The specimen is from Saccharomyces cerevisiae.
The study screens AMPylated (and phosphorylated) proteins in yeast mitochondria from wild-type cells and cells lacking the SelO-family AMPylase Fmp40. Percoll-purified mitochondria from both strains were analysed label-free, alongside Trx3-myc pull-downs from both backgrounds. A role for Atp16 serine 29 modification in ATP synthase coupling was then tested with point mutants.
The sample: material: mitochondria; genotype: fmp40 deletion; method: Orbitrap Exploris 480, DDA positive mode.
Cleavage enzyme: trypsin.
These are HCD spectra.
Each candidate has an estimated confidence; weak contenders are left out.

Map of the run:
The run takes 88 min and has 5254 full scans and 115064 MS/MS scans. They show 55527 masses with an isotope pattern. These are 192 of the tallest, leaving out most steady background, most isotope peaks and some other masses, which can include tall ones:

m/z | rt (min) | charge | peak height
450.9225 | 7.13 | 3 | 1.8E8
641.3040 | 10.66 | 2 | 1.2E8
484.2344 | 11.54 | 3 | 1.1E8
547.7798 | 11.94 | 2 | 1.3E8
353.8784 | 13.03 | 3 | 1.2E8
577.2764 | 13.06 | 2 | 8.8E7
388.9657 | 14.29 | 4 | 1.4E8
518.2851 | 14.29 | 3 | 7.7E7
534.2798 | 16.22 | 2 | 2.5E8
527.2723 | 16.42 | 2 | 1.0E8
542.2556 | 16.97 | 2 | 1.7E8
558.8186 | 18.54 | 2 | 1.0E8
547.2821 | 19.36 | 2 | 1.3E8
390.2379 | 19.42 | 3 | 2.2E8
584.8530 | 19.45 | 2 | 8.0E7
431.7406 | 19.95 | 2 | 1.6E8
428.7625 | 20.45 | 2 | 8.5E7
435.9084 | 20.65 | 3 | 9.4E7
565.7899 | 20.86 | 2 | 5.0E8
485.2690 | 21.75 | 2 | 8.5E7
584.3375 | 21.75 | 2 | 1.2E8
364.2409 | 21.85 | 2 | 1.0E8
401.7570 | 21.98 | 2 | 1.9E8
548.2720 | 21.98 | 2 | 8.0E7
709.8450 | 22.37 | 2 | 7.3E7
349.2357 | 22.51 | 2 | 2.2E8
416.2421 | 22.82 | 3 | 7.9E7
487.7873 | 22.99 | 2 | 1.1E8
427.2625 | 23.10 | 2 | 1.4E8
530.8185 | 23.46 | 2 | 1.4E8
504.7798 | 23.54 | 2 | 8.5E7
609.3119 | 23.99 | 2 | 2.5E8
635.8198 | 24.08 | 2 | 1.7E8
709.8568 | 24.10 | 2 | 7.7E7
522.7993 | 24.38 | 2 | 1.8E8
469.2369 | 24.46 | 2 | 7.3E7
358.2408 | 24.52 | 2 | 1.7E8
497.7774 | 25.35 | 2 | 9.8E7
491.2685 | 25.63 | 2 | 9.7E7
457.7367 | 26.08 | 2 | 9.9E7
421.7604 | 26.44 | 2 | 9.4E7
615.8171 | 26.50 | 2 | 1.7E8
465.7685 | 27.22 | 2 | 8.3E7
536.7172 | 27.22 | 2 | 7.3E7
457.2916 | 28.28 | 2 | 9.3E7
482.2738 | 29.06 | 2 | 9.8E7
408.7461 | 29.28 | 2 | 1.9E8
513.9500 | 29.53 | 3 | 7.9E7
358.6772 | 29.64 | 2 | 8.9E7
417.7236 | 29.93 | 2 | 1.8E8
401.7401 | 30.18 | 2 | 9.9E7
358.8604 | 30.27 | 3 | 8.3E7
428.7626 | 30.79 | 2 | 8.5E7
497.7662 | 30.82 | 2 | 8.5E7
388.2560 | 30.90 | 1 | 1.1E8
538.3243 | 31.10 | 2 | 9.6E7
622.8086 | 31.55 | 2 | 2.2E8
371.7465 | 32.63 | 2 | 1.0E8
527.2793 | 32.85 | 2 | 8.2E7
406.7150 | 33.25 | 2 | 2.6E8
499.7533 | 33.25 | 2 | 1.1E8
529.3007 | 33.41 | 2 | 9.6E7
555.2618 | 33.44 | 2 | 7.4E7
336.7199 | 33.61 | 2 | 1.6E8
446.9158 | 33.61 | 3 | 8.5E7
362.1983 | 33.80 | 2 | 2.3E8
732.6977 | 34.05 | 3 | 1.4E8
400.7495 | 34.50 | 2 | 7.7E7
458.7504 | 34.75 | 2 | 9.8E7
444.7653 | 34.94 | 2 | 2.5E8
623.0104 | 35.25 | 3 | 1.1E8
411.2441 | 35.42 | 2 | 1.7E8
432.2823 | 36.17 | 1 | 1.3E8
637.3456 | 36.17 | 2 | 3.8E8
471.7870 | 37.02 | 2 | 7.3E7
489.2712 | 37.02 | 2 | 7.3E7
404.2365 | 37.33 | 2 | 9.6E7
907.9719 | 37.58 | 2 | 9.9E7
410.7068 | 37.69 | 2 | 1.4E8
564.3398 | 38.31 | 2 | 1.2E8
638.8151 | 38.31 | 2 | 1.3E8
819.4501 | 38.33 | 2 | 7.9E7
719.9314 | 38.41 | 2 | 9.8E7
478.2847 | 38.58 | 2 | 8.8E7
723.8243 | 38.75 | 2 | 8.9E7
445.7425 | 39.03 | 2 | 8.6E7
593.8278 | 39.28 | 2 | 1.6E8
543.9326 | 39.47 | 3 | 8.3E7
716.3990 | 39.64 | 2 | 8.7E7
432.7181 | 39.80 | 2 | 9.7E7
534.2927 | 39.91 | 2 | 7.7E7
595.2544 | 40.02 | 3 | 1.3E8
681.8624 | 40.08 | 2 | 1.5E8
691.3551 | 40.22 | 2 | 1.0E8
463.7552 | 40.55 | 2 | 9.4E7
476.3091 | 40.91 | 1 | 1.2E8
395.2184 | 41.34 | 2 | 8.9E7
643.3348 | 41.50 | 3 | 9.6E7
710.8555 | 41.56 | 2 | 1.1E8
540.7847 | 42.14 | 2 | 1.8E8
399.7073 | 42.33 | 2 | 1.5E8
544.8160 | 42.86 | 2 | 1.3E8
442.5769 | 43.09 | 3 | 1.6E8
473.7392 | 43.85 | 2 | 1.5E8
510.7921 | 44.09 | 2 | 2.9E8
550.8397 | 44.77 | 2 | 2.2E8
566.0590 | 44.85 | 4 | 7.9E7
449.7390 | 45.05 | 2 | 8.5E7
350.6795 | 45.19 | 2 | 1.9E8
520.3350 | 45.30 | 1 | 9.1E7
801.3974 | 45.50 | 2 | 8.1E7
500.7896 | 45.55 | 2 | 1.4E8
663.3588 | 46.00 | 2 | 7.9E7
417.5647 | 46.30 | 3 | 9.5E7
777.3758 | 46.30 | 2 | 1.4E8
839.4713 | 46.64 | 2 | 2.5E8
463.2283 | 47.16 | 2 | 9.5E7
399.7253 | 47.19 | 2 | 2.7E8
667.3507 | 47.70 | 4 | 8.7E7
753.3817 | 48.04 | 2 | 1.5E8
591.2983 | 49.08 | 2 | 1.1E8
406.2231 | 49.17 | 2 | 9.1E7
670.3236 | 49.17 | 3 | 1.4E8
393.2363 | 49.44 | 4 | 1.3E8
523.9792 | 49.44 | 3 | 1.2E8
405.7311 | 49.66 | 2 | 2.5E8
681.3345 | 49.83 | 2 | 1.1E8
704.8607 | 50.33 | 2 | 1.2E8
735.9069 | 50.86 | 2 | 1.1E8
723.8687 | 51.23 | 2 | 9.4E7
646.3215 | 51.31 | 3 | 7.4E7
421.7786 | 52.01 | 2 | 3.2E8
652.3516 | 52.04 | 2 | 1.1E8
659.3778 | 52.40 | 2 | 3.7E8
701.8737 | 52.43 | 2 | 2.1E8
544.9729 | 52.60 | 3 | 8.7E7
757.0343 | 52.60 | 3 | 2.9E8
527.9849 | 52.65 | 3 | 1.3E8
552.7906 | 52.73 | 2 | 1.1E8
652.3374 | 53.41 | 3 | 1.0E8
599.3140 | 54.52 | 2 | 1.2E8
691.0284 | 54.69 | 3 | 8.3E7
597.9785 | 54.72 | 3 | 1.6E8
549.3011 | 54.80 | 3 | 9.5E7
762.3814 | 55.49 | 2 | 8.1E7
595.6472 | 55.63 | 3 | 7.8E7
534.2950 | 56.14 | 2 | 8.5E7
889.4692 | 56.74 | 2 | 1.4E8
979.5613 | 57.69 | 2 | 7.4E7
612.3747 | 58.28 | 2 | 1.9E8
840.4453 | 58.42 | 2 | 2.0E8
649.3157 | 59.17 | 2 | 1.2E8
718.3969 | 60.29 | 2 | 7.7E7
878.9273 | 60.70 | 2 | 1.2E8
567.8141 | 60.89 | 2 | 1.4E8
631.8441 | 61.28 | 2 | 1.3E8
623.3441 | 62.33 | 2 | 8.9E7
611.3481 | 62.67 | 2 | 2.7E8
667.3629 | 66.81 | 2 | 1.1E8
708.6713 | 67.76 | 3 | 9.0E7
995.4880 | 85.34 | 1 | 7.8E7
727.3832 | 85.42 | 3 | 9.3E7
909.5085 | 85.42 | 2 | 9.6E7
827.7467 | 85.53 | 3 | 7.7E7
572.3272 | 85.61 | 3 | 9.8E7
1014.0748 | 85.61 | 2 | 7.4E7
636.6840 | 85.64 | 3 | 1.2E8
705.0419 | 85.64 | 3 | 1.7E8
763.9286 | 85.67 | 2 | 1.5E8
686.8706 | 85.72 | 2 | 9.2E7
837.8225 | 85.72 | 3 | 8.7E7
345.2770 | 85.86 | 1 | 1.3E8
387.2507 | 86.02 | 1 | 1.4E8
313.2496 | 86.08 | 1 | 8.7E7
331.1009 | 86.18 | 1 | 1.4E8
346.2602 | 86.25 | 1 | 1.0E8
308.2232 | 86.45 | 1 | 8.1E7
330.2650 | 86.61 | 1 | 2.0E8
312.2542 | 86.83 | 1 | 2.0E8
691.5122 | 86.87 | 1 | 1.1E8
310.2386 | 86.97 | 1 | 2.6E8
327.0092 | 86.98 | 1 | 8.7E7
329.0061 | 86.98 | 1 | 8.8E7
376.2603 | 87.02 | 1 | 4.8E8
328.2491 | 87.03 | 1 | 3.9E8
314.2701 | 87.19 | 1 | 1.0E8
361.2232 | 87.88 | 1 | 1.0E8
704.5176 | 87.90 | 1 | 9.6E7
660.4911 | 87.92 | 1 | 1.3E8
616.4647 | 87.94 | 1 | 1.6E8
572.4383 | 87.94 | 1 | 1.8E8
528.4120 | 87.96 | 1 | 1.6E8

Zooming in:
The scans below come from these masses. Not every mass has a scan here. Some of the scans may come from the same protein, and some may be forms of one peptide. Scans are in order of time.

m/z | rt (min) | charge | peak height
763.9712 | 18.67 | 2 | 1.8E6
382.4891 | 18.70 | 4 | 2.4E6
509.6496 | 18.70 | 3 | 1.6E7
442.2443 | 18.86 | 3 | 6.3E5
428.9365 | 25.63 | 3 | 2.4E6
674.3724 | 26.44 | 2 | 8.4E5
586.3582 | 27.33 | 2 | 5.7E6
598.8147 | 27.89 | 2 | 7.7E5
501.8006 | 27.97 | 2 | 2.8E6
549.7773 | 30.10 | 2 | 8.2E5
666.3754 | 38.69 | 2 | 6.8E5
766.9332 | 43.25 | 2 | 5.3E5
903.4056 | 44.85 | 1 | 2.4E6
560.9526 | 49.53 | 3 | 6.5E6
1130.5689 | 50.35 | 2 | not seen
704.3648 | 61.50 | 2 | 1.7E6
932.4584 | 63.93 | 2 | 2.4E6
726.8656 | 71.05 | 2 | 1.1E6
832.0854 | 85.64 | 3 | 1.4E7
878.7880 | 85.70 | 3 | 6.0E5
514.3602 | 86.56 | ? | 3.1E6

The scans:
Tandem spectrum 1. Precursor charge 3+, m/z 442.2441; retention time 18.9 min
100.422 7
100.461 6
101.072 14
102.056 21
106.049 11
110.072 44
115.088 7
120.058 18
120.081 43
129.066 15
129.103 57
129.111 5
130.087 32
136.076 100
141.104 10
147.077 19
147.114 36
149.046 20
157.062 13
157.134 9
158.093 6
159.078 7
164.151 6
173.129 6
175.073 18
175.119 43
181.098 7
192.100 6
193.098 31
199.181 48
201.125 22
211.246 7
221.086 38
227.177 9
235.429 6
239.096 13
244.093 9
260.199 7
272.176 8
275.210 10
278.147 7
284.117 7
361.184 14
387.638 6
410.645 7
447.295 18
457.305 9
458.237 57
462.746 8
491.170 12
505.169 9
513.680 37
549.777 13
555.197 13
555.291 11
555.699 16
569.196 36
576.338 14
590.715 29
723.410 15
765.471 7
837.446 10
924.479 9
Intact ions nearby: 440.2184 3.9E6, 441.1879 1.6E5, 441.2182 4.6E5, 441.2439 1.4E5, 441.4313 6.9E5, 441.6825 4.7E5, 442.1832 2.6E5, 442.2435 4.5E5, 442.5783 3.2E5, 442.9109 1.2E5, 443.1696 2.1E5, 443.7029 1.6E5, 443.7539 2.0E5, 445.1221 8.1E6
Ions assigned: 129.103 y1-H2O; 199.181 a2; 120.081 immonium F; 147.114 y1; 130.087 y1-NH3; 102.056 immonium E; 447.295 y4; 723.410 y6; 576.338 y5; 549.777 y10²⁺; 275.210 y2; 837.446 y7; 924.479 y8; 227.177 b2; 462.746 y8²⁺
Possible peptides:
  LLSSSNFEATKK	99%

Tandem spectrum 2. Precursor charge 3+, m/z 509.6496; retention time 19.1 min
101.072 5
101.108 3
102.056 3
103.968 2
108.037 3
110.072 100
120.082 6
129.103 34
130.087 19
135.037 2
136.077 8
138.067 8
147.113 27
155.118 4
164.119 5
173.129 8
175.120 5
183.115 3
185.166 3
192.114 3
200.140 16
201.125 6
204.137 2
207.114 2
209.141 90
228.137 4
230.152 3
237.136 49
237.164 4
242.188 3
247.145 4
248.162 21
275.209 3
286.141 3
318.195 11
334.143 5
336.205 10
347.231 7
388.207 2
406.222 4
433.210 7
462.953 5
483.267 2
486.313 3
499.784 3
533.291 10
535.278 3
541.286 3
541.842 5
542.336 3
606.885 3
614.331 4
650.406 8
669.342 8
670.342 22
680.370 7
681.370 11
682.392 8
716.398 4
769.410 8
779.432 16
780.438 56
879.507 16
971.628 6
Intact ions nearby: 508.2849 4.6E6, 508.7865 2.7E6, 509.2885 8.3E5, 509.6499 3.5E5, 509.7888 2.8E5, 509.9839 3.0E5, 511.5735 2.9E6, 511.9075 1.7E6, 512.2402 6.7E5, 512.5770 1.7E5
Ions assigned: 129.103 y1-H2O; 147.113 y1; 130.087 y1-NH3; 200.140 a2; 650.406 y12²⁺; 971.628 y9; 101.072 immonium Q; 228.137 b2; 486.313 y9²⁺; 101.108 immonium K; 606.885 y11²⁺; 275.209 y2
Possible peptides:
  NLSLQTGTKPVLKK	90%

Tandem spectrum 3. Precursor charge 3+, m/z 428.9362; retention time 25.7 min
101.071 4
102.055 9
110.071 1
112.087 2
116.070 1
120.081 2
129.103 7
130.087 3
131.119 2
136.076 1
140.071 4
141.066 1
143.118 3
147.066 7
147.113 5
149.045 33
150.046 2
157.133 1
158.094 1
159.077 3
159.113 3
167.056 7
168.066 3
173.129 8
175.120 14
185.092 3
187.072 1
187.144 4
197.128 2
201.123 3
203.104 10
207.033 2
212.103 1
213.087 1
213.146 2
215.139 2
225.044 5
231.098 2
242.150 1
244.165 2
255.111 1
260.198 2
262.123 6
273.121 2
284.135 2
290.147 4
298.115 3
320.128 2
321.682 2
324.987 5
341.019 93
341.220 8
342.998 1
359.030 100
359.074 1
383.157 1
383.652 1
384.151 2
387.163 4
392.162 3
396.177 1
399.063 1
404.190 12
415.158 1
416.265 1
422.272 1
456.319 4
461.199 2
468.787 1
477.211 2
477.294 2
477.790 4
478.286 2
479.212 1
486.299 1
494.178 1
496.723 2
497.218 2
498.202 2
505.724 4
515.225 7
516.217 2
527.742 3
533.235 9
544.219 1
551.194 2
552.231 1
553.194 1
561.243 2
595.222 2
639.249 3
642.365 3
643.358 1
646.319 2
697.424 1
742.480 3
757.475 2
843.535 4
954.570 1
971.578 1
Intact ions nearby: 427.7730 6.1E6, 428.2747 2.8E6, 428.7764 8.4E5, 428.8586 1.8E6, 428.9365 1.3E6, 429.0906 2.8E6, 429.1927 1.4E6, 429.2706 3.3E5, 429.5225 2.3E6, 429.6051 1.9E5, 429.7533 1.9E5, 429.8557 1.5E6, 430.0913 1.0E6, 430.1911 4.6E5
Ions assigned: 173.129 a2; 129.103 y1-H2O; 147.113 y1; 843.535 y8; 101.071 immonium Q; 477.790 y9-NH3²⁺; 456.319 y4; 130.087 y1-NH3; 201.123 b2; 742.480 y7; 477.294 y9-H2O²⁺; 260.198 y2; 971.578 y9; 486.299 y9²⁺; 954.570 y9-NH3; 422.272 y8²⁺
Possible peptides:
  LSLQTGTKPVLK	80%

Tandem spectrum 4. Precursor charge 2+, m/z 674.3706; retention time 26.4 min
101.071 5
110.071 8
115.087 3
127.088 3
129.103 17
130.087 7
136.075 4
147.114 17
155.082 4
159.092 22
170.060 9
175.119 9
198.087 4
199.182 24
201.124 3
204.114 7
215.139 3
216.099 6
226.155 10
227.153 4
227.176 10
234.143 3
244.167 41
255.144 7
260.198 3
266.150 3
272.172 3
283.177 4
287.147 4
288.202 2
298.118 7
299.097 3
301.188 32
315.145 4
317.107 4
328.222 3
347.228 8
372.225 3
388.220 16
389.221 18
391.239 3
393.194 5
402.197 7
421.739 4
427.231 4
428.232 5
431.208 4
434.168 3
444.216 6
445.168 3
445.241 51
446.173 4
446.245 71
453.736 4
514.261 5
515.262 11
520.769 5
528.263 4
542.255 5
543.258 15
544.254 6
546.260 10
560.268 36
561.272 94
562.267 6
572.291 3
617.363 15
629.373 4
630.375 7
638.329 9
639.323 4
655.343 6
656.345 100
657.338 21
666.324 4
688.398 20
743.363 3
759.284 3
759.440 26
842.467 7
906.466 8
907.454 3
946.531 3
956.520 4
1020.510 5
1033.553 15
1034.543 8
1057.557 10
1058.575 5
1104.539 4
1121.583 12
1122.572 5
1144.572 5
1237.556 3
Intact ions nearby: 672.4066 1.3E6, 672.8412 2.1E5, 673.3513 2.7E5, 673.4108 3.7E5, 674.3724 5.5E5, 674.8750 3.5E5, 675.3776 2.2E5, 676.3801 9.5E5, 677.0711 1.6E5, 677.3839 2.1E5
Ions assigned: 759.440 y8; 199.182 a2; 688.398 y7; 129.103 y1-H2O; 147.114 y1; 617.363 y6; 1121.583 y11; 1057.557 y11-CH4SO; 227.176 b2; 347.228 y3; 906.466 y9; 842.467 y9-CH4SO; 130.087 y1-NH3; 1020.510 y10; 453.736 y9²⁺; 956.520 y10-CH4SO; 421.739 y9-CH4SO²⁺; 1104.539 y11-NH3; 260.198 y2; 328.222 b3
Possible peptides:
  ILTNM(ox)AAGNVSIK	99%

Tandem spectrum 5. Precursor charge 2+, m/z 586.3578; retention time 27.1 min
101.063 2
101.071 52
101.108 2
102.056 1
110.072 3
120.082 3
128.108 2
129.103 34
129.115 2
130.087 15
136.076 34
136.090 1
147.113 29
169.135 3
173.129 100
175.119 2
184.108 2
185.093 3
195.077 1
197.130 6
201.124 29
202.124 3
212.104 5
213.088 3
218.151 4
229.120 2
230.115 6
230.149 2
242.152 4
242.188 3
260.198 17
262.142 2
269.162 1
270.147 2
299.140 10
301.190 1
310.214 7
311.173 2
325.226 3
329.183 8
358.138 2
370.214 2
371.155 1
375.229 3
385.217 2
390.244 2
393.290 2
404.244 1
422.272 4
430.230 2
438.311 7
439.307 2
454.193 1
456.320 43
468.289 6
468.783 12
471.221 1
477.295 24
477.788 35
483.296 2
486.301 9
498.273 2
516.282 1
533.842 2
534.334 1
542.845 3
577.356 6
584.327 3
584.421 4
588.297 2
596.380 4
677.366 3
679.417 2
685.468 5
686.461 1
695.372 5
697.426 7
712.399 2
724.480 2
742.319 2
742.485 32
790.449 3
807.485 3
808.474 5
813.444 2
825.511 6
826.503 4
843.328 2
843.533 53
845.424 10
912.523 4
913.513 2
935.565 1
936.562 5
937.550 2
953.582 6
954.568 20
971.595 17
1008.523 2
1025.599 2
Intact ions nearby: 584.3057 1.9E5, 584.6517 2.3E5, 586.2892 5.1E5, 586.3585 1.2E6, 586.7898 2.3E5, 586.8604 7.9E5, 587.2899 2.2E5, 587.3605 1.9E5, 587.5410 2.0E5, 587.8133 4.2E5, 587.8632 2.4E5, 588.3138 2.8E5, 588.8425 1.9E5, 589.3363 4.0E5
Ions assigned: 173.129 a2; 843.533 y8; 101.071 immonium Q; 456.320 y4; 477.788 y9-NH3²⁺; 129.103 y1-H2O; 742.485 y7; 201.124 b2; 147.113 y1; 477.295 y9-H2O²⁺; 954.568 y9-NH3; 260.198 y2; 971.595 y9; 130.087 y1-NH3; 486.301 y9²⁺; 329.183 b3; 438.311 y4-H2O; 310.214 internal-PVL; 230.115 internal-QT; 825.511 y8-H2O; 197.130 internal-PV; 953.582 y9-H2O; 577.356 precursor-H2O²⁺; 212.104 internal-QT-H2O; 685.468 y6; 584.421 y5; 422.272 y8²⁺; 912.523 b9; 242.152 internal-LQ; 826.503 y8-NH3; 169.135 internal-PV-CO; 242.188 y2-H2O; 542.845 y10²⁺; 325.226 internal-KPV; 430.230 b4; 724.480 y7-H2O; 311.173 b3-H2O; 230.149 internal-TK; 813.444 b8; 1025.599 b10; 101.108 immonium K; 533.842 y10-H2O²⁺; 588.297 b6; 301.190 a3; 534.334 y10-NH3²⁺
Possible peptides:
  SLQTGTKPVLK	99%

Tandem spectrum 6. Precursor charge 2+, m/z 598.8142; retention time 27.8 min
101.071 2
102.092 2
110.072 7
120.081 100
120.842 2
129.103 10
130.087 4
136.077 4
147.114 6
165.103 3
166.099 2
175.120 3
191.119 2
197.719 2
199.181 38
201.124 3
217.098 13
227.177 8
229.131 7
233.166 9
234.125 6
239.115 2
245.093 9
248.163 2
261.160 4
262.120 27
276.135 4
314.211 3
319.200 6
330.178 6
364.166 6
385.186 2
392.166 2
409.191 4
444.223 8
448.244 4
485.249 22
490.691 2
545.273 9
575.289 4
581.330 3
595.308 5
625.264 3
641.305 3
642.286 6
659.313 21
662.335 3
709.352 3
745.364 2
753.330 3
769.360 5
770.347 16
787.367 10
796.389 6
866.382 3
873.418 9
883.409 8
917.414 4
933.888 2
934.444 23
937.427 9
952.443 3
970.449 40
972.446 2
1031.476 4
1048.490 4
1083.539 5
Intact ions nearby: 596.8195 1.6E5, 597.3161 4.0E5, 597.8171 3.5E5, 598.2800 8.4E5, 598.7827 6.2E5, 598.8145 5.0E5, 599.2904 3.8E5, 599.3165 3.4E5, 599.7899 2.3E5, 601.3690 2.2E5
Against scan 1, this peptide measures about 128.10 Da lighter. Shared peaks include that scan's b2 and y1. Moved by the same mass: scan 1's y4 to 319.200 (y3 here), y5 to 448.244 (y4 here), y6 to 595.308 (y5 here), y7 to 709.352 (y6 here), y8 to 796.389 (y7 here).
Ions assigned: 120.081 immonium F; 970.449 y9; 199.181 a2; 262.120 internal-NF; 129.103 y1-H2O; 883.409 y8; 227.177 b2; 234.125 internal-NF-CO; 147.114 y1; 796.389 y7; 319.200 y3; 1083.539 y10; 595.308 y5; 130.087 y1-NH3; 448.244 y4; 952.443 y9-H2O; 201.124 internal-LS; 866.382 y8-NH3; 709.352 y6; 314.211 b3; 248.163 y2
Possible peptides:
  LLSSSNFEATK	99%

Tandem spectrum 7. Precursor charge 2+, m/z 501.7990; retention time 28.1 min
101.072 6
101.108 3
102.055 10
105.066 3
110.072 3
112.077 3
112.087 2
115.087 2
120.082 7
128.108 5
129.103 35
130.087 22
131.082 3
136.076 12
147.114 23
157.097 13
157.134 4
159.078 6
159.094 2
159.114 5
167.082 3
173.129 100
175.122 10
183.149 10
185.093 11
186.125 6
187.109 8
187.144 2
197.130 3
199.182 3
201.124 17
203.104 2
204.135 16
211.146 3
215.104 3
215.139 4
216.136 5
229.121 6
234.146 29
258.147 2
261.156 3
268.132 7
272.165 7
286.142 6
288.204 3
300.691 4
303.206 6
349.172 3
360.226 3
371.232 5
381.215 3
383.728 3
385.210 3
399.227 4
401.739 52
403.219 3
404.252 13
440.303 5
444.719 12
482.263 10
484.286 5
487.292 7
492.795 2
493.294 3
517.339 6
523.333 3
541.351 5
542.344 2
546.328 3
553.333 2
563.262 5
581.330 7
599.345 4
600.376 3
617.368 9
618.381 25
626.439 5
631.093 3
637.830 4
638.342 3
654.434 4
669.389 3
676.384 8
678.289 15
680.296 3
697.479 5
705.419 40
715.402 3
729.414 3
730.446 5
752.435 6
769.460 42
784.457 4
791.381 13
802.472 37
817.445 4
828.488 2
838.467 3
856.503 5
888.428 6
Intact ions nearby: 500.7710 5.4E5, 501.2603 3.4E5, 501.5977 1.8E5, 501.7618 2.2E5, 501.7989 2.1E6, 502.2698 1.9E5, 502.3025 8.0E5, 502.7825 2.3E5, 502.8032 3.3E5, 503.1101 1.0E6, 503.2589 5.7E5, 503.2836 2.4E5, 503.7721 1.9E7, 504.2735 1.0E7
Ions assigned: 173.129 a2; 401.739 y8²⁺; 705.419 y7; 802.472 y8; 129.103 y1-H2O; 618.381 y6; 147.114 y1; 130.087 y1-NH3; 201.124 b2; 204.135 y2; 157.097 internal-VG; 404.252 y4; 185.093 internal-PS; 183.149 internal-IP-CO; 187.109 y2-NH3; 581.330 b6-H2O; 268.132 internal-PST-H2O; 303.206 y3; 186.125 y2-H2O; 286.142 internal-PST; 517.339 y5; 371.232 internal-ITVG; 300.691 y6-H2O²⁺; 784.457 y8-H2O; 215.139 internal-TI; 599.345 b6; 399.227 internal-IPST; 385.210 b4; 197.130 internal-TI-H2O; 167.082 internal-PS-H2O; 403.219 internal-STIT; 838.467 b9-H2O; 101.108 immonium K; 211.146 internal-IP; 600.376 y6-H2O; 492.795 precursor-H2O²⁺; 187.144 internal-TI-CO; 258.147 internal-TVG
Possible peptides:
  SIPSTITVGK	99%

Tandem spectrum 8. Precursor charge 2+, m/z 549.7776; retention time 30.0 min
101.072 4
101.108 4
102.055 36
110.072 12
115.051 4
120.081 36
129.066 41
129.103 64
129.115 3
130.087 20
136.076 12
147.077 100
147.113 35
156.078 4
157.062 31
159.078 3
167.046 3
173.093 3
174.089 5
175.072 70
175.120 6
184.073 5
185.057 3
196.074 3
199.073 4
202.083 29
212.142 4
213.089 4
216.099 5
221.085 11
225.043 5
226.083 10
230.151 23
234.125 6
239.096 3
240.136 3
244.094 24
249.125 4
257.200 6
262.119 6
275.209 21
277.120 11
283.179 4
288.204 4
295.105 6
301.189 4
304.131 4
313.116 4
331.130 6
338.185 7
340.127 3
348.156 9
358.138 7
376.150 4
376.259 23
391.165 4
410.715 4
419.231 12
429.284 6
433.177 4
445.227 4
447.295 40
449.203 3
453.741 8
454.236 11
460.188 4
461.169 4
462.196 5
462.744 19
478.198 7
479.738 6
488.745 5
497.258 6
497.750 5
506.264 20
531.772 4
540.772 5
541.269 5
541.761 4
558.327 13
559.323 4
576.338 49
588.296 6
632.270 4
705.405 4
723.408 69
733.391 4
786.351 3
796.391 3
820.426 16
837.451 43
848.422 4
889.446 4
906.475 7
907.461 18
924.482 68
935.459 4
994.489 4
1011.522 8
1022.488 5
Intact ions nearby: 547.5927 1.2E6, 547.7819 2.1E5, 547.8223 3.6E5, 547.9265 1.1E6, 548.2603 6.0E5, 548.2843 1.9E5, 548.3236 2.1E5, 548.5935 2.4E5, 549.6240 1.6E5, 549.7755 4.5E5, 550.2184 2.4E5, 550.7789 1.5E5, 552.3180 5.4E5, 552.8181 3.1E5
Relative to scan 1, this peptide measures about 226.17 Da lighter. Shared peaks include scan 1's y1, y2, y4, y5, y6, y7, y8 and y8²⁺.
Ions assigned: 147.077 a2; 175.072 b2; 723.408 y6; 924.482 y8; 129.103 y1-H2O; 576.338 y5; 837.451 y7; 447.295 y4; 102.055 immonium E; 120.081 immonium F; 147.113 y1; 157.062 b2-H2O; 202.083 internal-SN; 244.094 b3-H2O; 376.259 y3; 230.151 internal-TK; 275.209 y2; 130.087 y1-NH3; 506.264 y9²⁺; 462.744 y8²⁺; 907.461 y8-NH3; 820.426 y7-NH3; 558.327 y5-H2O; 419.231 y7²⁺; 277.120 internal-FE; 454.236 y8-NH3²⁺; 348.156 a4; 453.741 y8-H2O²⁺; 1011.522 y9; 906.475 y8-H2O; 358.138 b4-H2O; 478.198 internal-SNFE; 257.200 y2-H2O; 262.119 internal-NF; 429.284 y4-H2O; 497.258 y9-H2O²⁺; 234.125 internal-NF-CO; 184.073 internal-SN-H2O; 174.089 internal-SN-CO; 541.269 precursor-NH3²⁺; 497.750 y9-NH3²⁺; 540.772 precursor-H2O²⁺; 705.405 y6-H2O; 283.179 internal-ATK-H2O; 249.125 internal-FE-CO; 101.108 immonium K; 376.150 b4; 391.165 internal-NFE; 994.489 y9-NH3; 301.189 internal-ATK; 410.715 y7-NH3²⁺; 212.142 internal-TK-H2O; 449.203 internal-FEAT; 173.093 internal-AT
Possible peptides:
  SSSNFEATKK	99%

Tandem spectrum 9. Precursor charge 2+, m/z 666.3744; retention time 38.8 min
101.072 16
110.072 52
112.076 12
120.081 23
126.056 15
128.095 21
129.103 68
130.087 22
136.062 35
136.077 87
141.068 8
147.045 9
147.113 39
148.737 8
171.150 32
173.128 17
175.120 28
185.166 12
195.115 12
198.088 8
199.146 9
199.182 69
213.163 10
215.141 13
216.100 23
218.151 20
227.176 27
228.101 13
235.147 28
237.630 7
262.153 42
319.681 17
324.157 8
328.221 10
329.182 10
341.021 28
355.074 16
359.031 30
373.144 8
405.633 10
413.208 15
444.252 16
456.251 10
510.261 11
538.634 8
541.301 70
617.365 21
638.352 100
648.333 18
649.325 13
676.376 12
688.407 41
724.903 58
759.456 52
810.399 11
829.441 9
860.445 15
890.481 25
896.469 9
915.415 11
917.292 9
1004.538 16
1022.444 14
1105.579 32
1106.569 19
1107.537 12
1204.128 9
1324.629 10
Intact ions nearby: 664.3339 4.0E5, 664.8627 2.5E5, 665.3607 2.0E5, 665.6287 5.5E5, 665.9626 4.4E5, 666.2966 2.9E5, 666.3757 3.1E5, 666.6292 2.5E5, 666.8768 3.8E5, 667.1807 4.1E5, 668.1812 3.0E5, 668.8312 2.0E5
Compared with scan 4, the neutral mass is about 15.99 Da lighter. The peaks in common include scan 4's b2, b3, y1, y6 and y7. Moved by the same mass: scan 4's y9 to 890.481, y10 to 1004.538, y11 to 1105.579.
Ions assigned: 199.182 a2; 129.103 y1-H2O; 688.407 y7; 147.113 y1; 1105.579 y11; 227.176 b2; 890.481 y9; 130.087 y1-NH3; 617.365 y6; 1004.538 y10; 328.221 b3
Possible peptides:
  ILTNMAAGNVSIK	99%

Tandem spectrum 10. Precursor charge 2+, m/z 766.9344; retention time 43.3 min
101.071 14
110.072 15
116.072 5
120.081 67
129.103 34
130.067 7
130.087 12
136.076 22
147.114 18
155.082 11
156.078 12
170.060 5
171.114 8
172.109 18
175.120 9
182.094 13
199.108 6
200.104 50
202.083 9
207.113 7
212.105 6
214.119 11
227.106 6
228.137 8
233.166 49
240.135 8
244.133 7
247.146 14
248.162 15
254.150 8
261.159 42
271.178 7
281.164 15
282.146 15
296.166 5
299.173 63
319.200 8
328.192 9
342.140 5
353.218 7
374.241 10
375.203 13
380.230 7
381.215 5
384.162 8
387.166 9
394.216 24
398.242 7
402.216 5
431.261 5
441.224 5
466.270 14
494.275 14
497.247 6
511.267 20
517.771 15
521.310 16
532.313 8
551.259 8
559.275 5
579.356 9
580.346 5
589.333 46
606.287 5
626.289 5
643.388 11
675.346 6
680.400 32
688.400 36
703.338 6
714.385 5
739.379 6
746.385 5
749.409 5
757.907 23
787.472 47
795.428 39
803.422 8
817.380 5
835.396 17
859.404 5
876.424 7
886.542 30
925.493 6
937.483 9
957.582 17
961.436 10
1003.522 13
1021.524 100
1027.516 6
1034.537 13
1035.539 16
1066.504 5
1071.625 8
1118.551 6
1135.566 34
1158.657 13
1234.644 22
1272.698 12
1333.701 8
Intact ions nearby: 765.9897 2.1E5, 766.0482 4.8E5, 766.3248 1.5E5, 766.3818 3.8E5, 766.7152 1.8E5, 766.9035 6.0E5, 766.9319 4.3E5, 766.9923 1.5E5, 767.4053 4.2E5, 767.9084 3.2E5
Ions assigned: 120.081 immonium F; 233.166 a2; 787.472 y8; 589.333 y6; 261.159 b2; 688.400 y7; 129.103 y1-H2O; 886.542 y9; 147.114 y1; 957.582 y10; 375.203 b3; 1158.657 y12; 1272.698 y13; 130.087 y1-NH3; 374.241 y3; 387.166 internal-NSNA; 532.313 y5; 1071.625 y11; 746.385 b7; 431.261 y4
Possible peptides:
  FLNSNAVVVGTGNIK	90%

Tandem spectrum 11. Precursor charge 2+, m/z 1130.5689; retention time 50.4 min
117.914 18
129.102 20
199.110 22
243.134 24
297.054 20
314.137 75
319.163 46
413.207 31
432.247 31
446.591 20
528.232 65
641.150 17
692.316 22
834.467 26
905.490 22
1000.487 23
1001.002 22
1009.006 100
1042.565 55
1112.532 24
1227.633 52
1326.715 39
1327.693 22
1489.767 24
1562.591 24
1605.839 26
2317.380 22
Ions assigned: 1009.006 y19²⁺; 314.137 internal-PTD; 528.232 internal-PTDVD; 1042.565 y10; 1227.633 y12; 319.163 y3; 1326.715 y13; 413.207 internal-PTDV; 432.247 y4; 834.467 y8; 243.134 b2; 1489.767 y14; 1000.487 y19-NH3²⁺; 199.110 internal-PT; 905.490 y9; 129.102 y1-H2O
Possible peptides:
  LEPTDVDYVNAHATSTLLGDK as its M+1 isotope	90%

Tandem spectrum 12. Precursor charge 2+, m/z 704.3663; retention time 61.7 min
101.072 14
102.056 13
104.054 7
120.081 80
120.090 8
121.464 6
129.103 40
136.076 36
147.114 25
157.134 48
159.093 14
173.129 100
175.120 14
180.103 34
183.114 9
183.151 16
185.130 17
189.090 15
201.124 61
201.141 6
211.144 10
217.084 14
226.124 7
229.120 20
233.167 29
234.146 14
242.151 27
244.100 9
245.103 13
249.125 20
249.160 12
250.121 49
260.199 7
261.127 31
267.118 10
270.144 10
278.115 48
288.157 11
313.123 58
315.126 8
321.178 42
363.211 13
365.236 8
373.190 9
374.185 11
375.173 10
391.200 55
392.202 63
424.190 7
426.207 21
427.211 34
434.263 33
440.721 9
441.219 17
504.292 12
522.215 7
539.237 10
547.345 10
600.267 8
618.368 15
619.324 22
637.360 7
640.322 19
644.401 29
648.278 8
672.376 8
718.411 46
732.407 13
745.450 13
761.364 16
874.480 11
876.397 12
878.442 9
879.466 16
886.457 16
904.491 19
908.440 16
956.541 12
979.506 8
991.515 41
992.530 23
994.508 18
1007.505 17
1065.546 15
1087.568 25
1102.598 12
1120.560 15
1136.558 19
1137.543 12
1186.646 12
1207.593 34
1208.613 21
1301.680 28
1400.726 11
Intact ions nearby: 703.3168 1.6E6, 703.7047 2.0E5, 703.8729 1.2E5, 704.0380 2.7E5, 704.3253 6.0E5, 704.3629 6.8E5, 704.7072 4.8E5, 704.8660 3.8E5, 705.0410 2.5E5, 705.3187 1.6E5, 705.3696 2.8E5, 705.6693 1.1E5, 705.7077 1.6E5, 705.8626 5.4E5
Ions assigned: 173.129 a2; 201.124 b2; 718.411 y7; 321.178 y3; 991.515 y9; 129.103 y1-H2O; 1207.593 y11; 434.263 y4; 147.114 y1; 904.491 y8; 1120.560 y10; 159.093 immonium W; 234.146 y2; 102.056 immonium E; 288.157 b3; 547.345 y5; 270.144 b3-H2O; 183.114 b2-H2O
Possible peptides:
  SLSESWGNLLSSK	99%

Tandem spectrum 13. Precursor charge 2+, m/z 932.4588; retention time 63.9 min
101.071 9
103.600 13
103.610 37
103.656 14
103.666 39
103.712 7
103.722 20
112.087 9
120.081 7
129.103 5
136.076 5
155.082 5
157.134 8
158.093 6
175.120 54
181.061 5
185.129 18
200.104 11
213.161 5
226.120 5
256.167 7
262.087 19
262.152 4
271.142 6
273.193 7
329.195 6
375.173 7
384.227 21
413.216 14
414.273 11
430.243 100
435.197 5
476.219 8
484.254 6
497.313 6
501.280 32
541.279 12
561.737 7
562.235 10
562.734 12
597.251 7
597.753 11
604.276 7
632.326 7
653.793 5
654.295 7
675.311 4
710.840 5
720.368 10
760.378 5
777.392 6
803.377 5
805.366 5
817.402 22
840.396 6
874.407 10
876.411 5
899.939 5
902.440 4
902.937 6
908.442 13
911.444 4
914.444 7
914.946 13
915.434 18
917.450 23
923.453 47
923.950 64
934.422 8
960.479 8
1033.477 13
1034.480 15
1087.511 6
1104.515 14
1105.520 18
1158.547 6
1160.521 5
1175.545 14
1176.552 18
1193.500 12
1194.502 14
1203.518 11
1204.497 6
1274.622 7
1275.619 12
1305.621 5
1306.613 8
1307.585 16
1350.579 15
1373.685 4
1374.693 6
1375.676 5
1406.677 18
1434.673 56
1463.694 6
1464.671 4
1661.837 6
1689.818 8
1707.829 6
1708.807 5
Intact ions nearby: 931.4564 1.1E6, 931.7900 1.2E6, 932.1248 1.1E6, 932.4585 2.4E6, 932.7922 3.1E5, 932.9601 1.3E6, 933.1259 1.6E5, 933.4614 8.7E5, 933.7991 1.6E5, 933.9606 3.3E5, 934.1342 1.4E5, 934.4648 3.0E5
Ions assigned: no ion series assigned
Possible peptides: none found

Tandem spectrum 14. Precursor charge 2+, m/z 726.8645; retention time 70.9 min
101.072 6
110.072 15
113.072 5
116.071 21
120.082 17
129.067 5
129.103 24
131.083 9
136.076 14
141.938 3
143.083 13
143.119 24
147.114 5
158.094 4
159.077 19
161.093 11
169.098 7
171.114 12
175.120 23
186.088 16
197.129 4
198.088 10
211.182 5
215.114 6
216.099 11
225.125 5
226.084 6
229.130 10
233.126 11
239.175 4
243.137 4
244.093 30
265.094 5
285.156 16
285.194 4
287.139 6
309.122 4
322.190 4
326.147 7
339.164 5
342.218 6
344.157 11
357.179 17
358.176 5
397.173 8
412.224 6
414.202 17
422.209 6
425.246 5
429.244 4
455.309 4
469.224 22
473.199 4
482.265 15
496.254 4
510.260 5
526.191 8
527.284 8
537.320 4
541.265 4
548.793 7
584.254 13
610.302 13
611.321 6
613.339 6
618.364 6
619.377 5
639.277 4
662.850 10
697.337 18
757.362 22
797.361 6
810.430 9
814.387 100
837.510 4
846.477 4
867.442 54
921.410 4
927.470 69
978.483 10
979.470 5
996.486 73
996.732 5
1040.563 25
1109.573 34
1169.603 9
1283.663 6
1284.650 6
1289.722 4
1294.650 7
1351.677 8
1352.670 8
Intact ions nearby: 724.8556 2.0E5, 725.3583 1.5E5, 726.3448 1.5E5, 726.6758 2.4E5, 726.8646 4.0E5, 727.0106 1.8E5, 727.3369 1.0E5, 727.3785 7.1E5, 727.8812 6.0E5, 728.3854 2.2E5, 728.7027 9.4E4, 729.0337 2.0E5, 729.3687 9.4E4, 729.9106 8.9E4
Ions assigned: 996.486 y8; 867.442 y7; 1109.573 y9; 175.120 y1; 469.224 y3; 159.077 b2; 697.337 y5; 136.076 immonium Y; 584.254 y4; 344.157 b4; 216.099 b3; 978.483 y8-H2O; 198.088 b3-H2O; 131.083 a2; 810.430 y6; 326.147 b4-H2O; 1294.650 y11; 101.072 immonium Q; 287.139 internal-TGQ; 979.470 y8-NH3; 158.094 y1-NH3
Possible peptides:
  GTGQIEGLLDYMR	99%

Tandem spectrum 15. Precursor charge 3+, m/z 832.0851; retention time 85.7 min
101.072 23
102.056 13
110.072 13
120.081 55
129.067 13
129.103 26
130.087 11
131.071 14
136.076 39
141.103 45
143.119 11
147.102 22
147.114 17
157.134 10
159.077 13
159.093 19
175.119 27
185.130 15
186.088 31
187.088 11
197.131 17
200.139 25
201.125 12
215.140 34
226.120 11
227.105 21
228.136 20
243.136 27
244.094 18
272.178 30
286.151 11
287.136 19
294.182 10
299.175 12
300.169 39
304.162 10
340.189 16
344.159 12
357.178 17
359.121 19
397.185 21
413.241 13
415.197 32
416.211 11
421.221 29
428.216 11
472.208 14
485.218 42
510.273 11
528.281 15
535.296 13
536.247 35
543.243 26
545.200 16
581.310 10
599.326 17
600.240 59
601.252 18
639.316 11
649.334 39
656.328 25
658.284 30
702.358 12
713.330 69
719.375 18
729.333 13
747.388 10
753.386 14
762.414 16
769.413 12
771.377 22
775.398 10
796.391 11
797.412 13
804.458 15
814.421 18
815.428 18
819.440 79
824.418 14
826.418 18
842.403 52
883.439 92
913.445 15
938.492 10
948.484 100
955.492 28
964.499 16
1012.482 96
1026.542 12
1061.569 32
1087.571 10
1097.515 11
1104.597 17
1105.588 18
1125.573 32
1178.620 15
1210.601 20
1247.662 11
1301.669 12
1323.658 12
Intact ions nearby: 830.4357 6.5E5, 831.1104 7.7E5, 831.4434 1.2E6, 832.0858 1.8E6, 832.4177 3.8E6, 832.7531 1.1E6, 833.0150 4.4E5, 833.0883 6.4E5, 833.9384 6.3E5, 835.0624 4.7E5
Ions assigned: 948.484 y8-CH4SO; 1012.482 y8; 883.439 y7; 819.440 y7-CH4SO; 713.330 y5; 600.240 y4; 842.403 b7; 485.218 y3; 649.334 y5-CH4SO; 136.076 immonium Y; 300.169 b2; 536.247 y4-CH4SO; 1125.573 y9; 415.197 b3; 1061.569 y9-CH4SO; 658.284 b5; 272.178 a2; 421.221 y3-CH4SO; 955.492 b8; 175.119 y1; 101.072 immonium Q; 771.377 b6; 397.185 b3-H2O; 159.093 immonium W; 359.121 internal-DQD; 287.136 internal-TGQ; 826.418 y6; 357.178 internal-QDI; 545.200 internal-WDQD; 762.414 y6-CH4SO; 472.208 internal-DQDI; 102.056 immonium E; 413.241 internal-DIAI; 344.159 internal-GTGQ; 299.175 internal-GQI; 1026.542 b9; 428.216 internal-QDIA
Possible peptides:
  LWDQDIAIAGTGQIEGLLDYM(ox)R	99%

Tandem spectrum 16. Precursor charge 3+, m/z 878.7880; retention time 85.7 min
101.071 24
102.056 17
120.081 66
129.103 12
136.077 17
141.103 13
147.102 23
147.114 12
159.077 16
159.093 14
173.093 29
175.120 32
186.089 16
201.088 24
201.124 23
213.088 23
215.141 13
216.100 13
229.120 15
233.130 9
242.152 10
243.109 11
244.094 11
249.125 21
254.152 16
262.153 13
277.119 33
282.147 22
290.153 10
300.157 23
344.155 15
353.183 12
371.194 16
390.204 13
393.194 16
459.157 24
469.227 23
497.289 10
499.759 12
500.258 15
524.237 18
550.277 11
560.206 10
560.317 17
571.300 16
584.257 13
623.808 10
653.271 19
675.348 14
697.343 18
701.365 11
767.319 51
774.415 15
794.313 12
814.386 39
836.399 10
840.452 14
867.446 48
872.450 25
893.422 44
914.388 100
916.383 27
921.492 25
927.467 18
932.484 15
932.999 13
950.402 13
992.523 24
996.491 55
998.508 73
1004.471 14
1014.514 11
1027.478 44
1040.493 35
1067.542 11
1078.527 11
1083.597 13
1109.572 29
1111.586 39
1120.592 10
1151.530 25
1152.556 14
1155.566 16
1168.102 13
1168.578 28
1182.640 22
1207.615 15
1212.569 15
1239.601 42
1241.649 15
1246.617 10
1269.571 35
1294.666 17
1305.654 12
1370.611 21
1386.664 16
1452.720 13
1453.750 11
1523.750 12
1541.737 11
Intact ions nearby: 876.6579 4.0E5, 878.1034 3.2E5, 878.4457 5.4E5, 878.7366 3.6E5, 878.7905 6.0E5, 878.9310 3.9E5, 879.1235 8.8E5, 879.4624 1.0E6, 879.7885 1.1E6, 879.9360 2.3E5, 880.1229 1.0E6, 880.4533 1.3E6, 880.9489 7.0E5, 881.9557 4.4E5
Relative to scan 14, this peptide measures about 1181.63 Da heavier. The peaks in common include scan 14's y1, y3, y4, y5, y7, y8, y9 and y11.
Ions assigned: 998.508 b8; 996.491 y8; 867.446 y7; 1239.601 y22²⁺; 814.386 b6; 1111.586 b9; 175.120 y1; 1109.572 y9; 101.071 immonium Q; 469.227 y3; 300.157 internal-DIA; 1182.640 b10; 697.343 y5; 927.467 b7; 1294.666 y11; 102.056 immonium E; 136.077 immonium Y; 571.300 b4; 371.194 internal-QIE; 500.258 b8²⁺+i; 344.155 internal-GTGQ; 159.093 immonium W; 216.100 internal-GTG; 584.257 y4; 1083.597 a9; 1452.720 y13; 499.759 b8²⁺; 1523.750 y14; 353.183 internal-QIE-H2O; 242.152 internal-IAG
Possible peptides:
  RLWDQDIAIAGTGQIEGLLDYMR	99%

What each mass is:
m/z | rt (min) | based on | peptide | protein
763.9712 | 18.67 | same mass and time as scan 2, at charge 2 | NLSLQTGTKPVLKK | COR1
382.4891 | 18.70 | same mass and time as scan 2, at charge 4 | NLSLQTGTKPVLKK | COR1
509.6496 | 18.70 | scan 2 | NLSLQTGTKPVLKK | COR1
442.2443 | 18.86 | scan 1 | LLSSSNFEATKK | COR1
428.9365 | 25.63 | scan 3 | LSLQTGTKPVLK (uncertain) | COR1, if the peptide is right
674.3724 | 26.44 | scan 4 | ILTNM(ox)AAGNVSIK | CEM1
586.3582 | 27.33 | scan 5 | SLQTGTKPVLK | COR1
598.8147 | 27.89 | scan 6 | LLSSSNFEATK | COR1
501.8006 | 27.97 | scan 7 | SIPSTITVGK | CEM1
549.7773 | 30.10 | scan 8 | SSSNFEATKK | COR1
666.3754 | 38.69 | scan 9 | ILTNMAAGNVSIK | CEM1
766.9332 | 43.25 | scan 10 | FLNSNAVVVGTGNIK | COR1
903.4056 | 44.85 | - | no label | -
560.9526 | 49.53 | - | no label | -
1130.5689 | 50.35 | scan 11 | LEPTDVDYVNAHATSTLLGDK as its M+1 isotope | CEM1
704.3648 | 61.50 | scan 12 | SLSESWGNLLSSK | CEM1
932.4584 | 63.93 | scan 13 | no label | -
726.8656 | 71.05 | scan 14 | GTGQIEGLLDYMR | COR1
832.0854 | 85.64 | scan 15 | LWDQDIAIAGTGQIEGLLDYM(ox)R | COR1
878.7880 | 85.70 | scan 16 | RLWDQDIAIAGTGQIEGLLDYMR | COR1
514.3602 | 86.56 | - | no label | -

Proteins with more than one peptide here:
- Scans 1, 2, 5, 6, 8, 10, 14, 15 and 16: 9 peptides of Cytochrome b-c1 complex subunit 1, mitochondrial (COR1, P07256). These scans cover residues 131-142, 201-215, 227-240 and 425-447 of its 457 residues. Scan 3 may belong here too.
- Scans 4, 7, 9, 11 and 12: 4 peptides of 3-oxoacyl-[acyl-carrier-protein] synthase homolog (CEM1, P39525). These scans cover residues 19-31, 53-62, 161-173 and 311-331 of its 442 residues.